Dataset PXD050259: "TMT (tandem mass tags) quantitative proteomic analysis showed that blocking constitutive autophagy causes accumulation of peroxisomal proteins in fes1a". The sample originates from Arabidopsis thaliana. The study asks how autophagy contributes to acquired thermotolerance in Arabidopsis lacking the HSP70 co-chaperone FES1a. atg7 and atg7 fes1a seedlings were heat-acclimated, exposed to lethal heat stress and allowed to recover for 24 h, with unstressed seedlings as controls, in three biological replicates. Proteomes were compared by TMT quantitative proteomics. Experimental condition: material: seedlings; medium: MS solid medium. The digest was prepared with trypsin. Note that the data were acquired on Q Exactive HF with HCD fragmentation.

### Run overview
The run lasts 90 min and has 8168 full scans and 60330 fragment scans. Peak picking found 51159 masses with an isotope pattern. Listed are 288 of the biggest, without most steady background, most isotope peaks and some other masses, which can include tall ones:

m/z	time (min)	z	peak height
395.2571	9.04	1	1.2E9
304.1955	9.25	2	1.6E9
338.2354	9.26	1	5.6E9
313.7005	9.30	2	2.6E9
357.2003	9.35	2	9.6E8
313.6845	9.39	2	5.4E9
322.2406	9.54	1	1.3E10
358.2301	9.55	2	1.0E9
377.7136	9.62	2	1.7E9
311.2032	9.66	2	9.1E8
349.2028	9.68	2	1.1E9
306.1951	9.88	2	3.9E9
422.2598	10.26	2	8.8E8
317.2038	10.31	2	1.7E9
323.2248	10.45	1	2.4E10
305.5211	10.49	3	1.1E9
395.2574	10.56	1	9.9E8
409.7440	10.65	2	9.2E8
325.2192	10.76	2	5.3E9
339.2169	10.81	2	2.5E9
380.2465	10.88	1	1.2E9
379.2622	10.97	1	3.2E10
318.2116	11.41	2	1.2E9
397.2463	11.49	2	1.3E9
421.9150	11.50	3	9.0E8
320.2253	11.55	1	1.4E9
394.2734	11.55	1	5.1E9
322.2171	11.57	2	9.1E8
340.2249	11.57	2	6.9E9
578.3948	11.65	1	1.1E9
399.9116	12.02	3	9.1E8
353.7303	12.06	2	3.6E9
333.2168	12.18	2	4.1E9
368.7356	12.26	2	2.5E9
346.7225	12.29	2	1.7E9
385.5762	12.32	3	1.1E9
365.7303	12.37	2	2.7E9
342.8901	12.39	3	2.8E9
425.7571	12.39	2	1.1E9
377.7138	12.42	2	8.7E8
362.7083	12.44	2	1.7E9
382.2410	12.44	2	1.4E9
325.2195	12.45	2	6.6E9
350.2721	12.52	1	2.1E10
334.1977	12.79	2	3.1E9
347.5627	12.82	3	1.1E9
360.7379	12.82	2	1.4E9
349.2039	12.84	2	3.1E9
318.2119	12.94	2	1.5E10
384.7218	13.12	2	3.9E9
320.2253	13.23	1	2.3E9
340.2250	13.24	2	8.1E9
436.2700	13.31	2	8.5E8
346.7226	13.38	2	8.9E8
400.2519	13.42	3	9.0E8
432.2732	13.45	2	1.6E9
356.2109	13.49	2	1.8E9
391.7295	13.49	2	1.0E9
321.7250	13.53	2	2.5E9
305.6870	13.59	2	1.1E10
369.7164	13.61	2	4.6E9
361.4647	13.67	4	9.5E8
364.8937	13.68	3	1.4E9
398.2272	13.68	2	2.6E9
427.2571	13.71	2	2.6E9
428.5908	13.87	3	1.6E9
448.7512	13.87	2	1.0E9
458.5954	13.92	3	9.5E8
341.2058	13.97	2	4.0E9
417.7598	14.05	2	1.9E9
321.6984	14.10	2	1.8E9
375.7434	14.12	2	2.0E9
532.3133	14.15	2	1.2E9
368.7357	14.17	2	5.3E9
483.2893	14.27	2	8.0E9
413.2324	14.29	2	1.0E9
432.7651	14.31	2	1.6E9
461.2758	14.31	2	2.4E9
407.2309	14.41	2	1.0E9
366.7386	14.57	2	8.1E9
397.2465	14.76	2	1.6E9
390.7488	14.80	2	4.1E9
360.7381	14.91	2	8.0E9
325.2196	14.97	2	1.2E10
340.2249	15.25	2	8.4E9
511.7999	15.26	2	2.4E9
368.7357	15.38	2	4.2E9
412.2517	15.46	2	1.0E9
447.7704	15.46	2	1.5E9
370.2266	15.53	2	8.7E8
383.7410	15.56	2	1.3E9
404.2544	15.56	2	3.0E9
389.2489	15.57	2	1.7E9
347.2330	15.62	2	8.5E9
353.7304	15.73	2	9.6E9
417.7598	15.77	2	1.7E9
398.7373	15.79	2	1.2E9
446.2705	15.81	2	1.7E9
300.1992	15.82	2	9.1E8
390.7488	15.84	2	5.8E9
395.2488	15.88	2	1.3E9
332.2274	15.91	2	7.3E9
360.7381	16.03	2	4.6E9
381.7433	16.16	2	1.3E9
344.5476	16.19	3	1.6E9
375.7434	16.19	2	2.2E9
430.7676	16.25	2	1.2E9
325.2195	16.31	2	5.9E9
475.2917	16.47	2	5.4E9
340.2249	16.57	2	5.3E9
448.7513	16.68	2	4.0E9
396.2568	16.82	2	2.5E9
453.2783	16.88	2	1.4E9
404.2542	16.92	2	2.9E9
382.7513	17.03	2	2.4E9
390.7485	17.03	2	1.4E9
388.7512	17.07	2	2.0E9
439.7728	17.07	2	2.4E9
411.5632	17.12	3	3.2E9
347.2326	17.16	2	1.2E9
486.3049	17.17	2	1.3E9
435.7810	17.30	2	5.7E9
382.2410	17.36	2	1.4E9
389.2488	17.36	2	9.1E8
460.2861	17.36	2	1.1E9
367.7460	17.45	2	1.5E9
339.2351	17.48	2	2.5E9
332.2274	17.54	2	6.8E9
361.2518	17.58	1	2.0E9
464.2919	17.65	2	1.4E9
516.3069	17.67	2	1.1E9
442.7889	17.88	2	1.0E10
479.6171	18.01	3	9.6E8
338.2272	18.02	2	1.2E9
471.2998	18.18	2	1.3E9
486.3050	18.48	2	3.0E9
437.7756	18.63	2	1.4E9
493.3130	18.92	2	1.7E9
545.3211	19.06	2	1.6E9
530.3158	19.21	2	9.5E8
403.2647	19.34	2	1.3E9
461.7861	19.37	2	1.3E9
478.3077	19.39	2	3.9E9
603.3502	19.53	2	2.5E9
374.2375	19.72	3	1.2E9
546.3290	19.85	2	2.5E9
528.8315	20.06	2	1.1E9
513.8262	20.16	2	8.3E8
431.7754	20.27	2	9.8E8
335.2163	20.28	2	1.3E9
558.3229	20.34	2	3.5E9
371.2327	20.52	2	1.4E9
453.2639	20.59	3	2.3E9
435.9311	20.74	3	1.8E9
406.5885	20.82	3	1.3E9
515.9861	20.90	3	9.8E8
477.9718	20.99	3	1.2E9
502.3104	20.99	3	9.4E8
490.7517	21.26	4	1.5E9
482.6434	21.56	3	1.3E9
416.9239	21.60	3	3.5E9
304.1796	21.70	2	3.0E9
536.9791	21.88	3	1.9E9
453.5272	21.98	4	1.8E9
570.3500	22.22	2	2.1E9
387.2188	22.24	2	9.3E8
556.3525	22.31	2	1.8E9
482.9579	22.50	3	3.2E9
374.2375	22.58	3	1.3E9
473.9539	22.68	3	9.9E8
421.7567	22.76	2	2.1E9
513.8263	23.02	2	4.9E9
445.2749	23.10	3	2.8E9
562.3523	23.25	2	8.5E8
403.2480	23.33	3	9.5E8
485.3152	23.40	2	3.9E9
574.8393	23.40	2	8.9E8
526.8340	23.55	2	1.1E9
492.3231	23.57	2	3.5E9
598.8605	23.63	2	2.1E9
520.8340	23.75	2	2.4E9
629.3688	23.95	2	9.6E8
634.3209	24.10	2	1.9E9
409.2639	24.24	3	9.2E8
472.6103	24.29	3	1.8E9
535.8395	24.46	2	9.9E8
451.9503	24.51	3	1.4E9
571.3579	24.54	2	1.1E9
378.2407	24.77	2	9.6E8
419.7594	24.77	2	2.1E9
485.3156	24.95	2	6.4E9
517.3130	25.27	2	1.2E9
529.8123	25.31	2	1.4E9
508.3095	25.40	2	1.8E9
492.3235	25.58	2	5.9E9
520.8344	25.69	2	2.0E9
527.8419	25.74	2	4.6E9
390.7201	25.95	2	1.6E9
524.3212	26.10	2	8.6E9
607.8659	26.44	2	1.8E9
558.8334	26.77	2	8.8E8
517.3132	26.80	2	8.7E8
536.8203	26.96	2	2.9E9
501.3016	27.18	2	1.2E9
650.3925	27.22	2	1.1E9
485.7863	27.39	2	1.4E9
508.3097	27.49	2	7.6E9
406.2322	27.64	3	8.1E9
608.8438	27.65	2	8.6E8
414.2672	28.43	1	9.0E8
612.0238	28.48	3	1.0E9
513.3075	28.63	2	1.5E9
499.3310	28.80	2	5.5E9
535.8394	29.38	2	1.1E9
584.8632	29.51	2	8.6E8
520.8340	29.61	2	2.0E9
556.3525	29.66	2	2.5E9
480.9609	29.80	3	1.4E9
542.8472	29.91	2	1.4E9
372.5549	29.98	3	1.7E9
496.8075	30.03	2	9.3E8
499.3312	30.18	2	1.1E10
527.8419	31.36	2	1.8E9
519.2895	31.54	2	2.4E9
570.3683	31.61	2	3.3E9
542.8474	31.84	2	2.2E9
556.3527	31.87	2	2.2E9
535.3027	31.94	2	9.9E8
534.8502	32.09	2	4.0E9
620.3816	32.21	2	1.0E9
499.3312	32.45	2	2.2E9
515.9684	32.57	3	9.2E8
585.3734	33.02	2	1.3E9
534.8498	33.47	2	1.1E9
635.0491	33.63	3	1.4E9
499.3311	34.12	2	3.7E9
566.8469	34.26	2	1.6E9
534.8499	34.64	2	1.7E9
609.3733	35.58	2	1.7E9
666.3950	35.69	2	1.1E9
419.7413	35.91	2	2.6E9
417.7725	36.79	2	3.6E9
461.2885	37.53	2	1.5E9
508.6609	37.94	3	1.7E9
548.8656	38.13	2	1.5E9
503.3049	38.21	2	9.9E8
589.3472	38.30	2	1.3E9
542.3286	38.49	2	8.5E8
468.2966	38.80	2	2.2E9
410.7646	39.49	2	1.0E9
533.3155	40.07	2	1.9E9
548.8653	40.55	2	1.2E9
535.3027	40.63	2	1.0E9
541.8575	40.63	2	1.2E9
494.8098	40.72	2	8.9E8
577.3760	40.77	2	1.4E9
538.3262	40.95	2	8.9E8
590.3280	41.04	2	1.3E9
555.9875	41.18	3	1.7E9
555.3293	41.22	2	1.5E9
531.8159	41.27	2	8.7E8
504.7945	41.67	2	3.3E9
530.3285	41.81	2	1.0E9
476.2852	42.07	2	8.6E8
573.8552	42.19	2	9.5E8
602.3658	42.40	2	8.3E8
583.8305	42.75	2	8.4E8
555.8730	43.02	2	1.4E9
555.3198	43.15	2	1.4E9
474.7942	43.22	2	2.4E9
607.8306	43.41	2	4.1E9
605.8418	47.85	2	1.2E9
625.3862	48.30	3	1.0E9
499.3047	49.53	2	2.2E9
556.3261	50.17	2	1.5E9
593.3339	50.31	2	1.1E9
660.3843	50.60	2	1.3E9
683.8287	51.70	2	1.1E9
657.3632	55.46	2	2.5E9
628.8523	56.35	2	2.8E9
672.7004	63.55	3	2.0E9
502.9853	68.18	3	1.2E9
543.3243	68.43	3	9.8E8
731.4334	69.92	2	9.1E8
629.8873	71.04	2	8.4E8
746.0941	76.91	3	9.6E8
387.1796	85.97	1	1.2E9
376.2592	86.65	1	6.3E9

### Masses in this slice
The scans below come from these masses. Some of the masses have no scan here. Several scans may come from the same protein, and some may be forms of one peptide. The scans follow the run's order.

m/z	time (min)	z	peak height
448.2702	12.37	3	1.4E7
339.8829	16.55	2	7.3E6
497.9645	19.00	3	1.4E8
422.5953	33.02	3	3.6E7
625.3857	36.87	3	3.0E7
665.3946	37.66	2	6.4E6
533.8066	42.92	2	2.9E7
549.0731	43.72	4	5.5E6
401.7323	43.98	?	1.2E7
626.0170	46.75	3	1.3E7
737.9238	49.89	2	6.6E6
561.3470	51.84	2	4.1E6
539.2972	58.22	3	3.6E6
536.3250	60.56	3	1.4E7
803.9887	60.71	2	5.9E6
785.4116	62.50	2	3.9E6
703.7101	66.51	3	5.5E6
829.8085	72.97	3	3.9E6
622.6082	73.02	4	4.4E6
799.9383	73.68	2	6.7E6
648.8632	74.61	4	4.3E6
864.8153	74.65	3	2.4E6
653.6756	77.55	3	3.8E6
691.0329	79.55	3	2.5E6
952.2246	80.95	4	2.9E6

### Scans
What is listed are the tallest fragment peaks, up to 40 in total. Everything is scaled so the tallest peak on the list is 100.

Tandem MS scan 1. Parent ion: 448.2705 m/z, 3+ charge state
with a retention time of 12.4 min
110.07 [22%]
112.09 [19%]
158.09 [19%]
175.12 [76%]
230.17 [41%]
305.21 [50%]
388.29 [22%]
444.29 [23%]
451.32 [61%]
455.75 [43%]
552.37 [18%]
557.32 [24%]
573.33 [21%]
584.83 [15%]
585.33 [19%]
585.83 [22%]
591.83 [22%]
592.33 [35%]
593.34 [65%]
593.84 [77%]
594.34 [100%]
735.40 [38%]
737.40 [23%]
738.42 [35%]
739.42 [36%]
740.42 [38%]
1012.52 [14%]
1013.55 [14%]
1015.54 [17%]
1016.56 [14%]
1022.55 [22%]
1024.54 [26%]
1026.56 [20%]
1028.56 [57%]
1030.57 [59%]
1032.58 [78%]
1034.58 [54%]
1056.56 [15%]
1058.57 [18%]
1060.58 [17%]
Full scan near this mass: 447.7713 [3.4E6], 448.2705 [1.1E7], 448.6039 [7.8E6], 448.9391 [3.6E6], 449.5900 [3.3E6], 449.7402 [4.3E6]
Assigned peaks: 451.32 y1 | 112.09 imm R-NH3 | 305.21 tag ion
Top candidate: (+304.21)-RTSGGEK(+304.21), 45% or anything else, 55%
From: Transcription factor UPBEAT-like protein (At5g39240, Q9FL84), if the peptide is right

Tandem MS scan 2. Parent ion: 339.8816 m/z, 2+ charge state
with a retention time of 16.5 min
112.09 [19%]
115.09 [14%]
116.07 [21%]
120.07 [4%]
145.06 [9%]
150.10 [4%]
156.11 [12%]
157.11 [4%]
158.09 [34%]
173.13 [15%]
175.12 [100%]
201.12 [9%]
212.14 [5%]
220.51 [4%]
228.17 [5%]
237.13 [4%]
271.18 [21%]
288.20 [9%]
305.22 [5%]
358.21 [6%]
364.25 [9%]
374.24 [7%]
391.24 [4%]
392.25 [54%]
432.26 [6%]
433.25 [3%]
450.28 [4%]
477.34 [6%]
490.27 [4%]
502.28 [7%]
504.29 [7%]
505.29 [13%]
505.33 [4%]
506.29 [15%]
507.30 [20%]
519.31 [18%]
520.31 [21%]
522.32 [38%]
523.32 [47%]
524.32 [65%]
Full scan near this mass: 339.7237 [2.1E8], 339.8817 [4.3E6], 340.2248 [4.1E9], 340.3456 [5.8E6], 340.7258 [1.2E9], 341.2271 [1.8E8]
Assigned peaks: no assignments
Top candidate: unassigned

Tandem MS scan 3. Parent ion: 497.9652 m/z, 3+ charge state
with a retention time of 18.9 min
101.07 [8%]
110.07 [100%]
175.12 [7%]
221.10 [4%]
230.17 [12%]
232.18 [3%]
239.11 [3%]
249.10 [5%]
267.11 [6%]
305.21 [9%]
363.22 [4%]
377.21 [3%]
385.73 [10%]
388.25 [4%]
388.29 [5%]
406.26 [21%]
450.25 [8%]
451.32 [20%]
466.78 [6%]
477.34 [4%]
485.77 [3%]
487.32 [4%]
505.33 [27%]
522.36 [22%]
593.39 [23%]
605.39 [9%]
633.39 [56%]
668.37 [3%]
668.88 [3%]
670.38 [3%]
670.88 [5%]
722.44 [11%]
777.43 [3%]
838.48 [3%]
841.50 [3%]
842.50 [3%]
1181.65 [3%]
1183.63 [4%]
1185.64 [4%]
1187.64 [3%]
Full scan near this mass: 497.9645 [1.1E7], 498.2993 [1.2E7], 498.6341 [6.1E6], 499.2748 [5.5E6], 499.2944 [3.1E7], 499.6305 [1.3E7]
Assigned peaks: 451.32 y1 | 522.36 y2 | 593.39 y3 | 722.44 y4 | 406.26 b1 | 505.33 b2 | 633.39 b3 | 385.73 b4(2+) | 450.25 b5(2+) | 485.77 b6(2+) | 487.32 b2-H2O | 377.21 b4-NH3(2+) | 477.34 a2 | 605.39 a3 | 239.11 HE-CO internal | 249.10 HE-H2O internal | 267.11 HE internal | 101.07 imm Q | 110.07 imm H | 305.21 tag ion
Top candidate: (+304.21)-TVQHEAAK(+304.21), 99%
From: Aminopeptidase P1 (APP1, F4JQH3)

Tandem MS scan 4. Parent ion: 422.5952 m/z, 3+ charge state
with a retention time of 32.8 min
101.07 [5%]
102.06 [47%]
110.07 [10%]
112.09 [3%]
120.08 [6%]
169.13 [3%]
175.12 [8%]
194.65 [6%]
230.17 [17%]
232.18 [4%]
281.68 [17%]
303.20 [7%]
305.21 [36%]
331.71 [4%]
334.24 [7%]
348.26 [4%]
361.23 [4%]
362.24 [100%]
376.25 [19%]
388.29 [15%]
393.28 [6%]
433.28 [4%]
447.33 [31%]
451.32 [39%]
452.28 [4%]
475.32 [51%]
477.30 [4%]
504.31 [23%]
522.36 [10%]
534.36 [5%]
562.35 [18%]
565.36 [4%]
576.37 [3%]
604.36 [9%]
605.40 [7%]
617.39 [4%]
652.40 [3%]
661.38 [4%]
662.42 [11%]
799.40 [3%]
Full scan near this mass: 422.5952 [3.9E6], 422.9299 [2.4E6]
Assigned peaks: no assignments
Top candidate: no peptide assigned

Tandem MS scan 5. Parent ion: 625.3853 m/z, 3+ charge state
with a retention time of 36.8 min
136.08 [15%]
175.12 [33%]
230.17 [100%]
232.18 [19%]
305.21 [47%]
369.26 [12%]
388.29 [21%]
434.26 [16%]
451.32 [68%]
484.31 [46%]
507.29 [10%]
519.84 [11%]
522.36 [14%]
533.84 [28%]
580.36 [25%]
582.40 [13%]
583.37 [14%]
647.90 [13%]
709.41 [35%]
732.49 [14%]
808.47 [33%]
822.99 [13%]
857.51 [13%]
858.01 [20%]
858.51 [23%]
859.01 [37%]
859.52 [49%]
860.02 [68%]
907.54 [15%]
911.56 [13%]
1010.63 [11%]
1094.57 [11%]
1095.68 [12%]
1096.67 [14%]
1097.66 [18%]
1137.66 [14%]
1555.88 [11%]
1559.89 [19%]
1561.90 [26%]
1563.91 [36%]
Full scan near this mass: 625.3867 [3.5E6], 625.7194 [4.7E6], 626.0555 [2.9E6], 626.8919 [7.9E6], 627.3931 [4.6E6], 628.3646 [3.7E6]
Assigned peaks: 451.32 y1 | 580.36 y2 | 709.41 y3 | 808.47 y4 | 907.54 y5 | 369.26 b1(2+) | 484.31 b3(2+) | 533.84 b4(2+) | 583.37 b5(2+) | 647.90 b6(2+) | 305.21 tag ion
Top candidate: (+304.21)-K(+304.21)TEVVEEK(+304.21), 99%
From: Cytosolic calcium-binding protein 2 (CCaP2, O65370)

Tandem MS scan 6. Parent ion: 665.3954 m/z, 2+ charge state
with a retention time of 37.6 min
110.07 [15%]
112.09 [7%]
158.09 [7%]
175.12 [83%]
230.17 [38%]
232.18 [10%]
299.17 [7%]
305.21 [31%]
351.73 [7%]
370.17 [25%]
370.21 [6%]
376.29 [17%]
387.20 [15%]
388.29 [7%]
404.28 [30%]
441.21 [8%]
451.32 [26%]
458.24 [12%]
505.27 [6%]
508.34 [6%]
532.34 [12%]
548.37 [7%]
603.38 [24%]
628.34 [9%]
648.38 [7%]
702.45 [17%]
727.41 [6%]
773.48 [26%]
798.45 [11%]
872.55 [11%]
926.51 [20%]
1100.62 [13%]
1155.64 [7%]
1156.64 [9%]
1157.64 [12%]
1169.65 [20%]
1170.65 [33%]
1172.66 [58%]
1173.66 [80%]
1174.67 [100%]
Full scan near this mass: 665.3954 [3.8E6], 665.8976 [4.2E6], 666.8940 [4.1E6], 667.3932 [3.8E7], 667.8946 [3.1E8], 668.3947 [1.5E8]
Assigned peaks: 175.12 y1 | 387.20 y3 | 458.24 y4 | 628.34 y6 | 727.41 y7 | 798.45 y8 | 926.51 y9 | 404.28 b1 | 532.34 b2 | 603.38 b3 | 702.45 b4 | 773.48 b5 | 872.55 b6 | 158.09 y1-NH3 | 370.17 y3-NH3 | 441.21 y4-NH3 | 376.29 a1 | 299.17 QAV internal | 370.21 QAVA internal | 112.09 imm R-NH3 | 305.21 tag ion
Top candidate: (+304.21)-VQAVAVAPDR, 99%
From: Metal-dependent protein hydrolase (MJC20.7, F4K000)

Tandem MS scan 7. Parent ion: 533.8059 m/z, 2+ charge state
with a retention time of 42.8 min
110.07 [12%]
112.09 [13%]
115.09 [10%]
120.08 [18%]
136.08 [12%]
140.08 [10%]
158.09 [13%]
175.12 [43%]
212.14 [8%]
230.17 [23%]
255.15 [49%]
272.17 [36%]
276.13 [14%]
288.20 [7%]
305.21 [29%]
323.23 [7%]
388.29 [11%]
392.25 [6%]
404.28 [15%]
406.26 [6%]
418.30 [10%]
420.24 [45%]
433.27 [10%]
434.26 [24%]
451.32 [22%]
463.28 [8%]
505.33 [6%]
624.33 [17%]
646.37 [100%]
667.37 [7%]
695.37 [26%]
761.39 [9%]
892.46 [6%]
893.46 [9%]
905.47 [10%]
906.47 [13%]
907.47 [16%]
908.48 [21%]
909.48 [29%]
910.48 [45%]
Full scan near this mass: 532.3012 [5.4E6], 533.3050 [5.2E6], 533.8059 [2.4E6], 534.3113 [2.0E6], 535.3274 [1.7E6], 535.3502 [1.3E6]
Assigned peaks: no assignments
Top candidate: unknown

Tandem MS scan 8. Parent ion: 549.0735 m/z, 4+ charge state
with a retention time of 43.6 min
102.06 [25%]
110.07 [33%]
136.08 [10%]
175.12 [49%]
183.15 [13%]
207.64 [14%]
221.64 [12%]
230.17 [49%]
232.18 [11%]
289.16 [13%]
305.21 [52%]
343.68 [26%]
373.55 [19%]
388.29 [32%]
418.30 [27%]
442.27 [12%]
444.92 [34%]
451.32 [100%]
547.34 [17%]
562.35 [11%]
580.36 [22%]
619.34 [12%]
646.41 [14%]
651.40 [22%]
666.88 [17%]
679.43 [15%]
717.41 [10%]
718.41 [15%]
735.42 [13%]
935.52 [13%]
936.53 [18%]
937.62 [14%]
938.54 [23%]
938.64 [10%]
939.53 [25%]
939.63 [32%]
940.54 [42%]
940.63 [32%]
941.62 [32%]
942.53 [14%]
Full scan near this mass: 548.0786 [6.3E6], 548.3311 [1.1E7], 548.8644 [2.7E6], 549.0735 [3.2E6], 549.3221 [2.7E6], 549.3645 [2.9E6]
Assigned peaks: 451.32 y1 | 580.36 y2 | 651.40 y3 | 442.27 b1 | 221.64 b1(2+) | 343.68 b3(2+) | 373.55 b4(3+) | 666.88 b6(2+) | 444.92 b6(3+) | 562.35 y2-H2O | 102.06 imm E | 110.07 imm H | 305.21 tag ion
Top candidate: (+304.21)-HEDK(+304.21)VDPLAEK(+304.21), 99%
From: Reticulon-like protein B5 (RTNLB5, O82352)

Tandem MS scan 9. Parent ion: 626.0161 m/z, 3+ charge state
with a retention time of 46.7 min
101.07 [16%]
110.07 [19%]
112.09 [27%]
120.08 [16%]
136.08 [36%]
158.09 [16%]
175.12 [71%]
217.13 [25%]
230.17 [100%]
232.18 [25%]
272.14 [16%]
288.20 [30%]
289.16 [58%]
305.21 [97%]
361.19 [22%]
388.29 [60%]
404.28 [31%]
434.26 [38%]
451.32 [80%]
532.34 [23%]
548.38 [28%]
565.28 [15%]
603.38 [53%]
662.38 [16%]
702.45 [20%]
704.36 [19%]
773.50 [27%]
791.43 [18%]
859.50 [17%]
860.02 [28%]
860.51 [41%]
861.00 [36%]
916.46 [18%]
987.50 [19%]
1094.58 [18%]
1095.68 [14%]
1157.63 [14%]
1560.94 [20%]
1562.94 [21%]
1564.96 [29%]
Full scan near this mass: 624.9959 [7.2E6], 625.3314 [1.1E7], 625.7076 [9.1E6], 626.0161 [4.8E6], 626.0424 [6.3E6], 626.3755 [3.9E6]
Compared with scan 6, this peptide measures about 546.25 Da heavier. Shared peaks include scan 6's b1, b2, b3, b4 and y1.
Assigned peaks: 175.12 y1 | 289.16 y2 | 361.19 y5(2+) | 404.28 b1 | 532.34 b2 | 603.38 b3 | 702.45 b4 | 158.09 y1-NH3 | 272.14 y2-NH3 | 101.07 imm Q | 112.09 imm R-NH3 | 120.08 imm F | 305.21 tag ion
Top candidate: (+304.21)-VQAVAVAPDRFENR, 99%
From: Metal-dependent protein hydrolase (MJC20.7, F4K000)

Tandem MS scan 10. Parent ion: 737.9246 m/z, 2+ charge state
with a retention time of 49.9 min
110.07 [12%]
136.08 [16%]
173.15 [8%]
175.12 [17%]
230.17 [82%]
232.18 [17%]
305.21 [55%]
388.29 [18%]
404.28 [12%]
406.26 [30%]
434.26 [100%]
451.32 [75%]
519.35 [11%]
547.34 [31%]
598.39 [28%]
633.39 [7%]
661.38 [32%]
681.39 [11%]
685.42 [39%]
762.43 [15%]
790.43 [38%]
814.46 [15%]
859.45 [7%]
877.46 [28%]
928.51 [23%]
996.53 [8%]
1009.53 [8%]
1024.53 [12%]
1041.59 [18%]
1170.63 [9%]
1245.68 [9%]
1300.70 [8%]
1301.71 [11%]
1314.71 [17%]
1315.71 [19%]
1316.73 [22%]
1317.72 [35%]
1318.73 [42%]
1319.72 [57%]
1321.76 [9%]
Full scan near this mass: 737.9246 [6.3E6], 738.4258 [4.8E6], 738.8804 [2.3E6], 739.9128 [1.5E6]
Assigned peaks: 451.32 y1 | 598.39 y2 | 685.42 y3 | 814.46 y4 | 928.51 y5 | 1041.59 y6 | 434.26 b1 | 547.34 b2 | 661.38 b3 | 790.43 b4 | 877.46 b5 | 1024.53 b6 | 859.45 b5-H2O | 406.26 a1 | 519.35 a2 | 633.39 a3 | 762.43 a4 | 996.53 a6 | 305.21 tag ion
Top candidate: (+304.21)-EINESFK(+304.21), 95% or (+304.21)-ELNESFK(+304.21), 5%
Leucine and isoleucine cannot be told apart here.
From: Cullin-4 (CUL4, Q8LGH4) (or a close relative)

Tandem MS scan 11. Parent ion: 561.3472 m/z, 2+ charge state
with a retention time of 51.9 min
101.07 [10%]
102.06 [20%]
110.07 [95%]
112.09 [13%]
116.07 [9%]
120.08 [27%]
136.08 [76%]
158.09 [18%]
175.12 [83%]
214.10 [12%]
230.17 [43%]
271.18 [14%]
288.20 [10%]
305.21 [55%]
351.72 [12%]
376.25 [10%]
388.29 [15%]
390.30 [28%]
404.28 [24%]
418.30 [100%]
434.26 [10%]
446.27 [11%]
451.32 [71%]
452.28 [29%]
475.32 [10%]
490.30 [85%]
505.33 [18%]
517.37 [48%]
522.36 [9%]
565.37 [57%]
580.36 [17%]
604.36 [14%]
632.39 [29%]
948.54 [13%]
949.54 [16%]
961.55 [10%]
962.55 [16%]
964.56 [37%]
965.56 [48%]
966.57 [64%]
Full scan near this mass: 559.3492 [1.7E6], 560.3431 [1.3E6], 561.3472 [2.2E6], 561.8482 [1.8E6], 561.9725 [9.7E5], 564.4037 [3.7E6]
Assigned peaks: 175.12 y1 | 288.20 y2 | 490.30 y4 | 404.28 b1 | 517.37 b2 | 632.39 b3 | 158.09 y1-NH3 | 271.18 y2-NH3 | 112.09 imm R-NH3 | 305.21 tag ion
Top candidate: (+304.21)-VLDTTLR, 65% or anything else, 35%
From: Methylthioalkylmalate synthase 3, chloroplastic (MAM3, Q9FN52), if the peptide is right

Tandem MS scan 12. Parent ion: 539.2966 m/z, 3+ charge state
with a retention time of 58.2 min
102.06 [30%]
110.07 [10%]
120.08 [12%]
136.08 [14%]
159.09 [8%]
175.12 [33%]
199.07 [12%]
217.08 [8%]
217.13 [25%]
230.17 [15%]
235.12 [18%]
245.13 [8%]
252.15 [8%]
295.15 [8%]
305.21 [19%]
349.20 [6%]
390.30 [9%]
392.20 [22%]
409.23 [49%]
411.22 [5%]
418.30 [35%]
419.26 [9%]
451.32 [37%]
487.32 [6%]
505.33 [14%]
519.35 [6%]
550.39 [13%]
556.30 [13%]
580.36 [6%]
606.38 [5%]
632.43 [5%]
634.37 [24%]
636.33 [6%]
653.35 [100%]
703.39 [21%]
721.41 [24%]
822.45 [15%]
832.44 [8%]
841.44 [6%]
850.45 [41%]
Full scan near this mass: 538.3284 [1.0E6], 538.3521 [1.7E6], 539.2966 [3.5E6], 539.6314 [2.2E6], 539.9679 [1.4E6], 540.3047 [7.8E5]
Assigned peaks: 175.12 y1 | 409.23 y3 | 556.30 y4 | 653.35 y5 | 418.30 b1 | 505.33 b2 | 634.37 b3 | 721.41 b4 | 850.45 b5 | 295.15 y2-NH3 | 392.20 y3-NH3 | 636.33 y5-NH3 | 487.32 b2-H2O | 703.39 b4-H2O | 832.44 b5-H2O | 390.30 a1 | 606.38 a3 | 822.45 a5 | 199.07 SE-H2O internal | 217.08 SE internal | 217.13 PF-CO internal | 235.12 PH internal | 245.13 PF internal | 102.06 imm E | 110.07 imm H | 120.08 imm F | 305.21 tag ion
Top candidate: (+304.21)-ISESEIPFPHR, 99%
From: Monolignol oxidoreductase AtBBE-like 15 (MEE23, O64743)

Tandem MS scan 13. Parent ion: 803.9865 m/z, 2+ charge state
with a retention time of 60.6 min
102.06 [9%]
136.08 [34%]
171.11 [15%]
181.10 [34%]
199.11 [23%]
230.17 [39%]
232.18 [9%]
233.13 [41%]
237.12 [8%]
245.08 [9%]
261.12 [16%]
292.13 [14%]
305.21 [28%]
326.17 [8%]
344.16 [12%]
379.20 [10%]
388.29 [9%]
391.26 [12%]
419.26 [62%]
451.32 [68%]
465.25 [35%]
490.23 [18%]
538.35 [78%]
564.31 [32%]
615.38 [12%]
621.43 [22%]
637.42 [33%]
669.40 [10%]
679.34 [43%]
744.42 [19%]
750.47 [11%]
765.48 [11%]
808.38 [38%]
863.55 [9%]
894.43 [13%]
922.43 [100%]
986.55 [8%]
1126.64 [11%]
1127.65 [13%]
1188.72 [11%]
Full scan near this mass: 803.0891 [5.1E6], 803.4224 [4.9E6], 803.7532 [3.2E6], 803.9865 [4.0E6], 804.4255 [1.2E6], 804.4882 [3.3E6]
Assigned peaks: 451.32 y1 | 621.43 y3 | 750.47 y4 | 863.55 y5 | 1188.72 y8 | 419.26 b1 | 615.38 b3 | 744.42 b4 | 986.55 b6 | 391.26 a1 | 326.17 PVE internal | 102.06 imm E | 305.21 tag ion
Top candidate: (+304.21)-NPVELEGIK(+304.21), 99%
From: Aminopeptidase P1 (APP1, F4JQH3)

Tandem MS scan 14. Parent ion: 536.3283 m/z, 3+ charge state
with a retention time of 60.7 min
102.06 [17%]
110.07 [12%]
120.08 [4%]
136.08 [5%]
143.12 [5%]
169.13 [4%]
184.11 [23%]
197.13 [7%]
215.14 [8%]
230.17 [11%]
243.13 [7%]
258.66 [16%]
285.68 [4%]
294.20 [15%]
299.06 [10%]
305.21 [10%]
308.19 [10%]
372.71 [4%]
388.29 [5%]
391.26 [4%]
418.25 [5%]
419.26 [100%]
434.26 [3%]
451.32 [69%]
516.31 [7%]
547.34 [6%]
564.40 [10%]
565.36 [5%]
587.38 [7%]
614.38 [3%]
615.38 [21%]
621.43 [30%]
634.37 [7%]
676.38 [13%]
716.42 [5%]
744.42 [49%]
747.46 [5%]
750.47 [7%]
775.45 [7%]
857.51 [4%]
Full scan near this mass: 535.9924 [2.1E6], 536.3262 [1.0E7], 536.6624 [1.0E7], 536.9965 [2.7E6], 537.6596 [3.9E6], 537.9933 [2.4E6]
The same neutral mass as scan 13, in a different charge state and at about the same time. The peaks in common include scan 13's b1, b3, b4, y1, y3 and y4.
Assigned peaks: 451.32 y1 | 564.40 y2 | 621.43 y3 | 750.47 y4 | 419.26 b1 | 516.31 b2 | 615.38 b3 | 744.42 b4 | 857.51 b5 | 391.26 a1 | 587.38 a3 | 716.42 a4 | 169.13 PV-CO internal | 197.13 PV internal | 215.14 EL-CO internal | 243.13 EL internal | 102.06 imm E | 305.21 tag ion
Top candidate: (+304.21)-NPVELEGIK(+304.21), 99%
From: Aminopeptidase P1 (APP1, F4JQH3)

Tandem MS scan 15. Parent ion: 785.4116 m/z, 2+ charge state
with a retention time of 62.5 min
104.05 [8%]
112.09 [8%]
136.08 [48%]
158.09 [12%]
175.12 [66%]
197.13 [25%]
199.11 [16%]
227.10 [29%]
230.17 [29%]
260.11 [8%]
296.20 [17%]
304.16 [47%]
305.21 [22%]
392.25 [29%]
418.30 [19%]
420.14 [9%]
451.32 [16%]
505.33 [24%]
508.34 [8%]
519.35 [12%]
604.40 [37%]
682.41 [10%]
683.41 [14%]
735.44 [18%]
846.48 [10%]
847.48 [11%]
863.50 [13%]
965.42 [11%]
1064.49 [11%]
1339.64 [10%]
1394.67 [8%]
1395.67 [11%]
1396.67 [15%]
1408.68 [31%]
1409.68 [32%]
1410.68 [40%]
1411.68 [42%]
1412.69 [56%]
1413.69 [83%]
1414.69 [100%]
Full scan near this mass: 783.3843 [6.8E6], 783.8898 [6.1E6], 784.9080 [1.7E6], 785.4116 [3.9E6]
Assigned peaks: 175.12 y1 | 304.16 y2 | 965.42 y7 | 1064.49 y8 | 392.25 b1 | 505.33 b2 | 604.40 b3 | 735.44 b4 | 863.50 b5 | 158.09 y1-NH3 | 846.48 b5-NH3 | 420.14 MQC(+57.02) internal | 104.05 imm M | 112.09 imm R-NH3 | 305.21 tag ion | 847.48 b5-NH3 iso1
Top candidate: (+304.21)-SIVMQC(+57.02)LEER isolated at M+1, 99%
From: Metal-dependent protein hydrolase (MJC20.7, F4K000)

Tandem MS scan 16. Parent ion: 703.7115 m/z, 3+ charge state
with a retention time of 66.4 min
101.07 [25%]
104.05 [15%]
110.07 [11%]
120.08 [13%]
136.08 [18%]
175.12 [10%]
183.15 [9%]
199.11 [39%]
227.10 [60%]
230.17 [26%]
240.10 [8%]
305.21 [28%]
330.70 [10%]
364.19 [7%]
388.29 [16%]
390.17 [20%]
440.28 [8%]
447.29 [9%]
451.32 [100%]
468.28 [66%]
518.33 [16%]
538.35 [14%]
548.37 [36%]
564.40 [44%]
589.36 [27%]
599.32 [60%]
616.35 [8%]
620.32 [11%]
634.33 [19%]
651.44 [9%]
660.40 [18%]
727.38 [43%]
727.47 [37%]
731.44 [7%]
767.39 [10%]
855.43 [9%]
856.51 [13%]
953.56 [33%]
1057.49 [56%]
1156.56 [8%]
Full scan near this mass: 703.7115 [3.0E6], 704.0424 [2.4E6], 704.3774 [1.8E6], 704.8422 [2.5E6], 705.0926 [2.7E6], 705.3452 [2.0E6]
Assigned peaks: 451.32 y1 | 564.40 y2 | 727.47 y3 | 856.51 y4 | 953.56 y5 | 468.28 b1 | 599.32 b2 | 727.38 b3 | 855.43 b4 | 1057.49 b6 | 1156.56 b7 | 440.28 a1 | 199.11 PE-CO internal | 227.10 PE internal | 390.17 PEY internal | 101.07 imm Q | 104.05 imm M | 136.08 imm Y | 305.21 tag ion
Top candidate: (+304.21)-YMQQSDVPEYLK(+304.21), 99%
From: Cullin-4 (CUL4, Q8LGH4)

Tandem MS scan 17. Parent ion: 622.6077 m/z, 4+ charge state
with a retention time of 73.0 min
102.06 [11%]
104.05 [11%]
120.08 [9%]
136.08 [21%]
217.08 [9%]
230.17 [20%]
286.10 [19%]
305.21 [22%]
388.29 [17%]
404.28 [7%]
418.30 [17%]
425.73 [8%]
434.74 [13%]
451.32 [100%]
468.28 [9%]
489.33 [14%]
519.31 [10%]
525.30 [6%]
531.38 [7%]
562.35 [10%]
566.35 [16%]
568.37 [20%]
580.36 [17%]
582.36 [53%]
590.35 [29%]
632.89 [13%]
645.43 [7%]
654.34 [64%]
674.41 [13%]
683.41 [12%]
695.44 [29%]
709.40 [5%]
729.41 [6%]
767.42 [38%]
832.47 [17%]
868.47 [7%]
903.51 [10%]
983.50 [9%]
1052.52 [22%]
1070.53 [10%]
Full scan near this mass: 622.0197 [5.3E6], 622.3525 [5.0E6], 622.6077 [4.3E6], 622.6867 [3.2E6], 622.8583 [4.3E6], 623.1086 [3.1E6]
Assigned peaks: 451.32 y1 | 580.36 y2 | 709.40 y3 | 404.28 b1 | 519.31 b2 | 590.35 b3 | 568.37 b5(2+) | 632.89 b6(2+) | 683.41 b7(2+) | 674.41 b7-H2O(2+) | 562.35 a3 | 102.06 imm E | 305.21 tag ion
Top candidate: (+304.21)-VDAIK(+304.21)ETLANDEEK(+304.21), 99%
From: Chaperonin 60 subunit beta 3, chloroplastic (CPN60B3, C0Z361)
Another precursor seems to contribute: (+304.21)-YGEITDSVIMK(+304.21), charge 3, m/z 622.02; its peaks: 525.30 b2 | 582.36 y2 | 654.34 b3 | 695.44 y3 | 767.42 b4 | 868.47 b5 | 983.50 b6 | 1070.53 b7

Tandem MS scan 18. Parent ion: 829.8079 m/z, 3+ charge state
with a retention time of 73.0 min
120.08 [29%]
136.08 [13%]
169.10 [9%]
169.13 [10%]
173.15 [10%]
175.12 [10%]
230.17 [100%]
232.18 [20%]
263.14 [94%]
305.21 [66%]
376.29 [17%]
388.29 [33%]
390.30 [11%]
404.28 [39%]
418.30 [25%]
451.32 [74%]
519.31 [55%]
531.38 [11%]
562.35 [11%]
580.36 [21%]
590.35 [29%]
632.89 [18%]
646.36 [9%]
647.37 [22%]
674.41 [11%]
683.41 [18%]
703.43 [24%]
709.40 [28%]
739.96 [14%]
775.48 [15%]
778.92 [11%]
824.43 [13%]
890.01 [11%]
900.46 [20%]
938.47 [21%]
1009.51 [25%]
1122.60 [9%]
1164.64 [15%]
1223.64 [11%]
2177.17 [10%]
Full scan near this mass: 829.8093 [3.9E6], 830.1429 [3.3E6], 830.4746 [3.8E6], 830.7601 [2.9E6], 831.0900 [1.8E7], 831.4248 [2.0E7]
Same neutral mass as scan 17, at another charge and at about the same time. The peaks in common include that scan's b1, b2, b3, b6(2+), b7(2+), y1, y2 and y3.
Assigned peaks: 451.32 y1 | 580.36 y2 | 709.40 y3 | 824.43 y4 | 938.47 y5 | 1009.51 y6 | 1122.60 y7 | 1223.64 y8 | 404.28 b1 | 519.31 b2 | 590.35 b3 | 703.43 b4 | 632.89 b6(2+) | 683.41 b7(2+) | 739.96 b8(2+) | 775.48 b9(2+) | 890.01 b11(2+) | 674.41 b7-H2O(2+) | 376.29 a1 | 562.35 a3 | 305.21 tag ion
Top candidate: (+304.21)-VDAIK(+304.21)ETLANDEEK(+304.21), 99%
From: Chaperonin 60 subunit beta 3, chloroplastic (CPN60B3, C0Z361)

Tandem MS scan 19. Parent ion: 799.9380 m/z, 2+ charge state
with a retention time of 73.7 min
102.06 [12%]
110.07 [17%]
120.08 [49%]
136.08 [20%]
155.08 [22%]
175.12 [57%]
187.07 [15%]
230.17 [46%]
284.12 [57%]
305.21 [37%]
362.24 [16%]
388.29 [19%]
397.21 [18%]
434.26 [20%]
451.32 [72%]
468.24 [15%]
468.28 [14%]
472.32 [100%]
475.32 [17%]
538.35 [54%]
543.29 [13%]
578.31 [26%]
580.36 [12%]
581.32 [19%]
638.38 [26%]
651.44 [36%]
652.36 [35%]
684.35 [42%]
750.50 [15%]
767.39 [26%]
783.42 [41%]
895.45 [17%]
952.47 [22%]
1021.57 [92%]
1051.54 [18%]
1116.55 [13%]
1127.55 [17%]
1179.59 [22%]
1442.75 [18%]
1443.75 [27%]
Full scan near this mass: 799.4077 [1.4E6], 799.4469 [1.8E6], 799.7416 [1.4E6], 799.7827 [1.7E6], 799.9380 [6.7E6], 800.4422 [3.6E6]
Assigned peaks: 175.12 y1 | 472.32 y4 | 1021.57 y9 | 362.24 b1 | 578.31 b3 | 1127.55 b8 | 136.08 imm Y | 305.21 tag ion
Top candidate: (+304.21)-GTN(+0.98)GYTLDILAR, 50% or anything else, 50%
From: Aminopeptidase P1 (APP1, F4JQH3), if the peptide is right

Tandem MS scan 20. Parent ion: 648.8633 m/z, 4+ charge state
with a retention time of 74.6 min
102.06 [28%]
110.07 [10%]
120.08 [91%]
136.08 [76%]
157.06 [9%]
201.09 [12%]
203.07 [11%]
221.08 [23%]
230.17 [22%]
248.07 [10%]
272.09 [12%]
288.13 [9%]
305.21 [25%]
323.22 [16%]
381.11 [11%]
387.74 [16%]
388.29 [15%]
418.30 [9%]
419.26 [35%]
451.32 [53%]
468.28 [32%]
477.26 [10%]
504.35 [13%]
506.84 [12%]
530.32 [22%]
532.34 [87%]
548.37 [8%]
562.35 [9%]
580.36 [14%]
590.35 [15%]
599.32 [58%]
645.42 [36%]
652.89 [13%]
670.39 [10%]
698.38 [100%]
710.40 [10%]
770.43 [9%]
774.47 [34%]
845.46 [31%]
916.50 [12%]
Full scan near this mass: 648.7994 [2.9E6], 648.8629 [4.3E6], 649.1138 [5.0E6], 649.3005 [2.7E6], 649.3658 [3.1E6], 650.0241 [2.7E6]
Assigned peaks: 451.32 y1 | 580.36 y2 | 506.84 y3(2+) | 652.89 y5(2+) | 710.40 y6(2+) | 419.26 b1 | 532.34 b2 | 645.42 b3 | 774.47 b4 | 562.35 y2-H2O | 504.35 a2 | 102.06 imm E | 136.08 imm Y | 305.21 tag ion
Top candidate: (+304.21)-NLIEAAEQDYEK(+304.21)EK(+304.21), 99%
From: Chaperonin 60 subunit beta 3, chloroplastic (CPN60B3, C0Z361)

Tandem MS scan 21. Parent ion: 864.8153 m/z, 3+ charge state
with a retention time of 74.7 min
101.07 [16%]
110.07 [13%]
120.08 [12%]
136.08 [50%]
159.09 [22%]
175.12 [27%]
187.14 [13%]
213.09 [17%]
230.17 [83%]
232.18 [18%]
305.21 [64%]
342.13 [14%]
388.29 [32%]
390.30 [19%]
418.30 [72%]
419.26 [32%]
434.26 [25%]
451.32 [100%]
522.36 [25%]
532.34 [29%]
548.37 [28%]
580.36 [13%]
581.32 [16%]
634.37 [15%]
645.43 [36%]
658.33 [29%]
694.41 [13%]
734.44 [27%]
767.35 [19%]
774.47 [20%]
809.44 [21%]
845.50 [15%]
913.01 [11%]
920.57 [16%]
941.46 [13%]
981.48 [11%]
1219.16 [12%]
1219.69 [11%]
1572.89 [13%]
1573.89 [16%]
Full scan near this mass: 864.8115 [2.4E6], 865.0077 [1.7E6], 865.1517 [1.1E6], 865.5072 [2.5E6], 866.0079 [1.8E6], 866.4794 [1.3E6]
Same neutral mass as scan 20, at another charge and at about the same time. Recurring here: that scan's b1, b2, b3, b4, y1 and y2.
Assigned peaks: 451.32 y1 | 580.36 y2 | 419.26 b1 | 532.34 b2 | 645.43 b3 | 774.47 b4 | 845.50 b5 | 101.07 imm Q | 136.08 imm Y | 305.21 tag ion
Top candidate: (+304.21)-NLIEAAEQDYEK(+304.21)EK(+304.21), 99%
From: Chaperonin 60 subunit beta 3, chloroplastic (CPN60B3, C0Z361)

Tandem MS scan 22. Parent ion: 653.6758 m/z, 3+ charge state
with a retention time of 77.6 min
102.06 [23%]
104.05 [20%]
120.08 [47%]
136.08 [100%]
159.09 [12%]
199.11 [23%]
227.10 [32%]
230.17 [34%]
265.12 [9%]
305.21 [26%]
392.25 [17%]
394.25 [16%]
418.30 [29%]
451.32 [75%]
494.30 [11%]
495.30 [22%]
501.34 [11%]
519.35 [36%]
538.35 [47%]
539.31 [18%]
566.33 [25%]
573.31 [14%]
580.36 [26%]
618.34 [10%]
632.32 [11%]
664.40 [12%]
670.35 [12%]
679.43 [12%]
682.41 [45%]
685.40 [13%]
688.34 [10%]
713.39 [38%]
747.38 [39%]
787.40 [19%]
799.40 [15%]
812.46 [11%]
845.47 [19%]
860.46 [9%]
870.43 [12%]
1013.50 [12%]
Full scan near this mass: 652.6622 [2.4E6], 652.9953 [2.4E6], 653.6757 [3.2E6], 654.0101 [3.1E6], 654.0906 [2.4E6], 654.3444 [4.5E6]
Assigned peaks: 573.31 y5 | 688.34 y6 | 787.40 y7 | 392.25 b1 | 539.31 b2 | 670.35 b3 | 799.40 b4 | 870.43 b5 | 102.06 imm E | 104.05 imm M | 120.08 imm F | 305.21 tag ion
Top candidate: (+304.21)-SFMEAIDAVDNGINR isolated at M+3, 90%
From: Metal-dependent protein hydrolase (MJC20.7, F4K000)

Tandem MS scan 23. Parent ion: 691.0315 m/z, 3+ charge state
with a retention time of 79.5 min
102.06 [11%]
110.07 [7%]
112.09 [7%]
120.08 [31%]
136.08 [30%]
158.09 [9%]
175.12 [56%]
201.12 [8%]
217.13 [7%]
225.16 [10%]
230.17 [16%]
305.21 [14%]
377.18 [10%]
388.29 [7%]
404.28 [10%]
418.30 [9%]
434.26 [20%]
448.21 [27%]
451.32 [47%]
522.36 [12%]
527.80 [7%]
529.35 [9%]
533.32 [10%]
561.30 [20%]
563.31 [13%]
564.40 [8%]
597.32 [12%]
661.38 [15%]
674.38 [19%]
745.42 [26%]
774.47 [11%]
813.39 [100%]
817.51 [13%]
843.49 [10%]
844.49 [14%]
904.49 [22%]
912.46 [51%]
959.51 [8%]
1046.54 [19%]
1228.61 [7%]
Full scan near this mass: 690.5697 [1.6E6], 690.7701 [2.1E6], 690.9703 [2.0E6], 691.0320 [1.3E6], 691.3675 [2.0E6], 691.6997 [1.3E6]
Assigned peaks: 175.12 y1 | 377.18 y3 | 448.21 y4 | 561.30 y5 | 674.38 y6 | 745.42 y7 | 844.49 y8 | 959.51 y9 | 1046.54 y10 | 434.26 b1 | 597.32 b2 | 813.39 b4 | 912.46 b5 | 158.09 y1-NH3 | 201.12 IS internal | 102.06 imm E | 112.09 imm R-NH3 | 136.08 imm Y | 305.21 tag ion
Top candidate: (+304.21)-EYTDVISDVALLASDR, 99%
From: Aminopeptidase P1 (APP1, F4JQH3)

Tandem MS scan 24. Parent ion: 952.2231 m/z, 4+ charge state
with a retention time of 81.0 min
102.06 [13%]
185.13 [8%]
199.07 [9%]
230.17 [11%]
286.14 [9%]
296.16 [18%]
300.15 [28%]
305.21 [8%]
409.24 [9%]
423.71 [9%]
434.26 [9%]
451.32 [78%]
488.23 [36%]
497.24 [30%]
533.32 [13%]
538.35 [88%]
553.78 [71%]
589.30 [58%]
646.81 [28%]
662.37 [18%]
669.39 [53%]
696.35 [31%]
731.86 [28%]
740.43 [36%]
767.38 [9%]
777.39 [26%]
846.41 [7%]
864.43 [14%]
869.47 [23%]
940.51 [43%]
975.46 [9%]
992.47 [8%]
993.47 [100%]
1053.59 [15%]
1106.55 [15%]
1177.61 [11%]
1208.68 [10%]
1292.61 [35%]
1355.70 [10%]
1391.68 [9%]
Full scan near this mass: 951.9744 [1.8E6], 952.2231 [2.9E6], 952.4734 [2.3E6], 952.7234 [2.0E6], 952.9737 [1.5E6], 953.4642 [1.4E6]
Assigned peaks: 451.32 y1 | 434.26 b1 | 533.32 b2 | 662.37 b3 | 777.39 b4 | 864.43 b5 | 993.47 b6 | 1106.55 b7 | 1292.61 b9 | 1391.68 b10 | 846.41 b5-H2O | 975.46 b6-H2O | 286.14 ADV internal | 300.15 LAD internal | 102.06 imm E | 305.21 tag ion
Top candidate: (+304.21)-EVEDSELADVAAVSAGNNYEVGNMIAEAMAK(+304.21), 90%
From: Chaperonin 60 subunit beta 3, chloroplastic (CPN60B3, C0Z361)

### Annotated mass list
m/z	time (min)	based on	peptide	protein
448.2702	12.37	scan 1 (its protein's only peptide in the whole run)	(+304.21)-RTSGGEK(+304.21) (only a guess)	Transcription factor UPBEAT-like protein (Q9FL84), if the peptide is right (rests on one peptide)
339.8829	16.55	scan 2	unassigned	-
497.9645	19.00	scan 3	(+304.21)-TVQHEAAK(+304.21)	APP1
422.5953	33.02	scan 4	unassigned	-
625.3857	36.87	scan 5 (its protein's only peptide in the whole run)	(+304.21)-K(+304.21)TEVVEEK(+304.21)	CCaP2 (rests on one peptide)
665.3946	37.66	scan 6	(+304.21)-VQAVAVAPDR	MJC20.7
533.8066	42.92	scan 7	unassigned	-
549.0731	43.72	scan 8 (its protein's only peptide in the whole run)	(+304.21)-HEDK(+304.21)VDPLAEK(+304.21)	RTNLB5 (rests on one peptide)
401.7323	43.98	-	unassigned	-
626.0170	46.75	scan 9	(+304.21)-VQAVAVAPDRFENR	MJC20.7
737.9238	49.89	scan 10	(+304.21)-EINESFK(+304.21)	CUL4 (or a close relative)
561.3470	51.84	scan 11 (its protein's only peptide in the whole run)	(+304.21)-VLDTTLR (uncertain)	MAM3, if the peptide is right (rests on one peptide)
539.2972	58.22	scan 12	(+304.21)-ISESEIPFPHR	MEE23
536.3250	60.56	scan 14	(+304.21)-NPVELEGIK(+304.21)	APP1
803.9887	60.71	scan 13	(+304.21)-NPVELEGIK(+304.21)	APP1
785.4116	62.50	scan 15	(+304.21)-SIVMQC(+57.02)LEER isolated at M+1	MJC20.7
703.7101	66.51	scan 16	(+304.21)-YMQQSDVPEYLK(+304.21)	CUL4
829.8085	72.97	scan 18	(+304.21)-VDAIK(+304.21)ETLANDEEK(+304.21)	CPN60B3
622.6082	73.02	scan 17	(+304.21)-VDAIK(+304.21)ETLANDEEK(+304.21)	CPN60B3
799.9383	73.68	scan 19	(+304.21)-GTN(+0.98)GYTLDILAR (uncertain)	APP1, if the peptide is right
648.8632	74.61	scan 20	(+304.21)-NLIEAAEQDYEK(+304.21)EK(+304.21)	CPN60B3
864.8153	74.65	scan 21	(+304.21)-NLIEAAEQDYEK(+304.21)EK(+304.21)	CPN60B3
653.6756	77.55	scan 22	(+304.21)-SFMEAIDAVDNGINR isolated at M+3	MJC20.7
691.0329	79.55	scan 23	(+304.21)-EYTDVISDVALLASDR	APP1
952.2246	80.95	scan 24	(+304.21)-EVEDSELADVAAVSAGNNYEVGNMIAEAMAK(+304.21)	CPN60B3

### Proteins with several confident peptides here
- Scans 3, 13, 14 and 23: 3 peptides of Aminopeptidase P1 (APP1, F4JQH3). These scans cover residues 249-264, 273-280 and 327-335 of its 645 residues. Scan 19 may belong here too.
- Scans 6, 9, 15 and 22: 4 peptides of Metal-dependent protein hydrolase (MJC20.7, F4K000). These scans cover residues 168-182, 249-258 and 308-321 of its 373 residues.
- Scans 10 and 16: 2 peptides of Cullin-4 (CUL4, Q8LGH4). These scans cover residues 283-294 and 535-541 of its 792 residues. 1 of the peptides could also come from a close relative.
- Scans 17, 18, 20, 21 and 24: 3 peptides of Chaperonin 60 subunit beta 3, chloroplastic (CPN60B3, C0Z361). These scans cover residues 188-218, 401-414 and 476-489 of its 597 residues.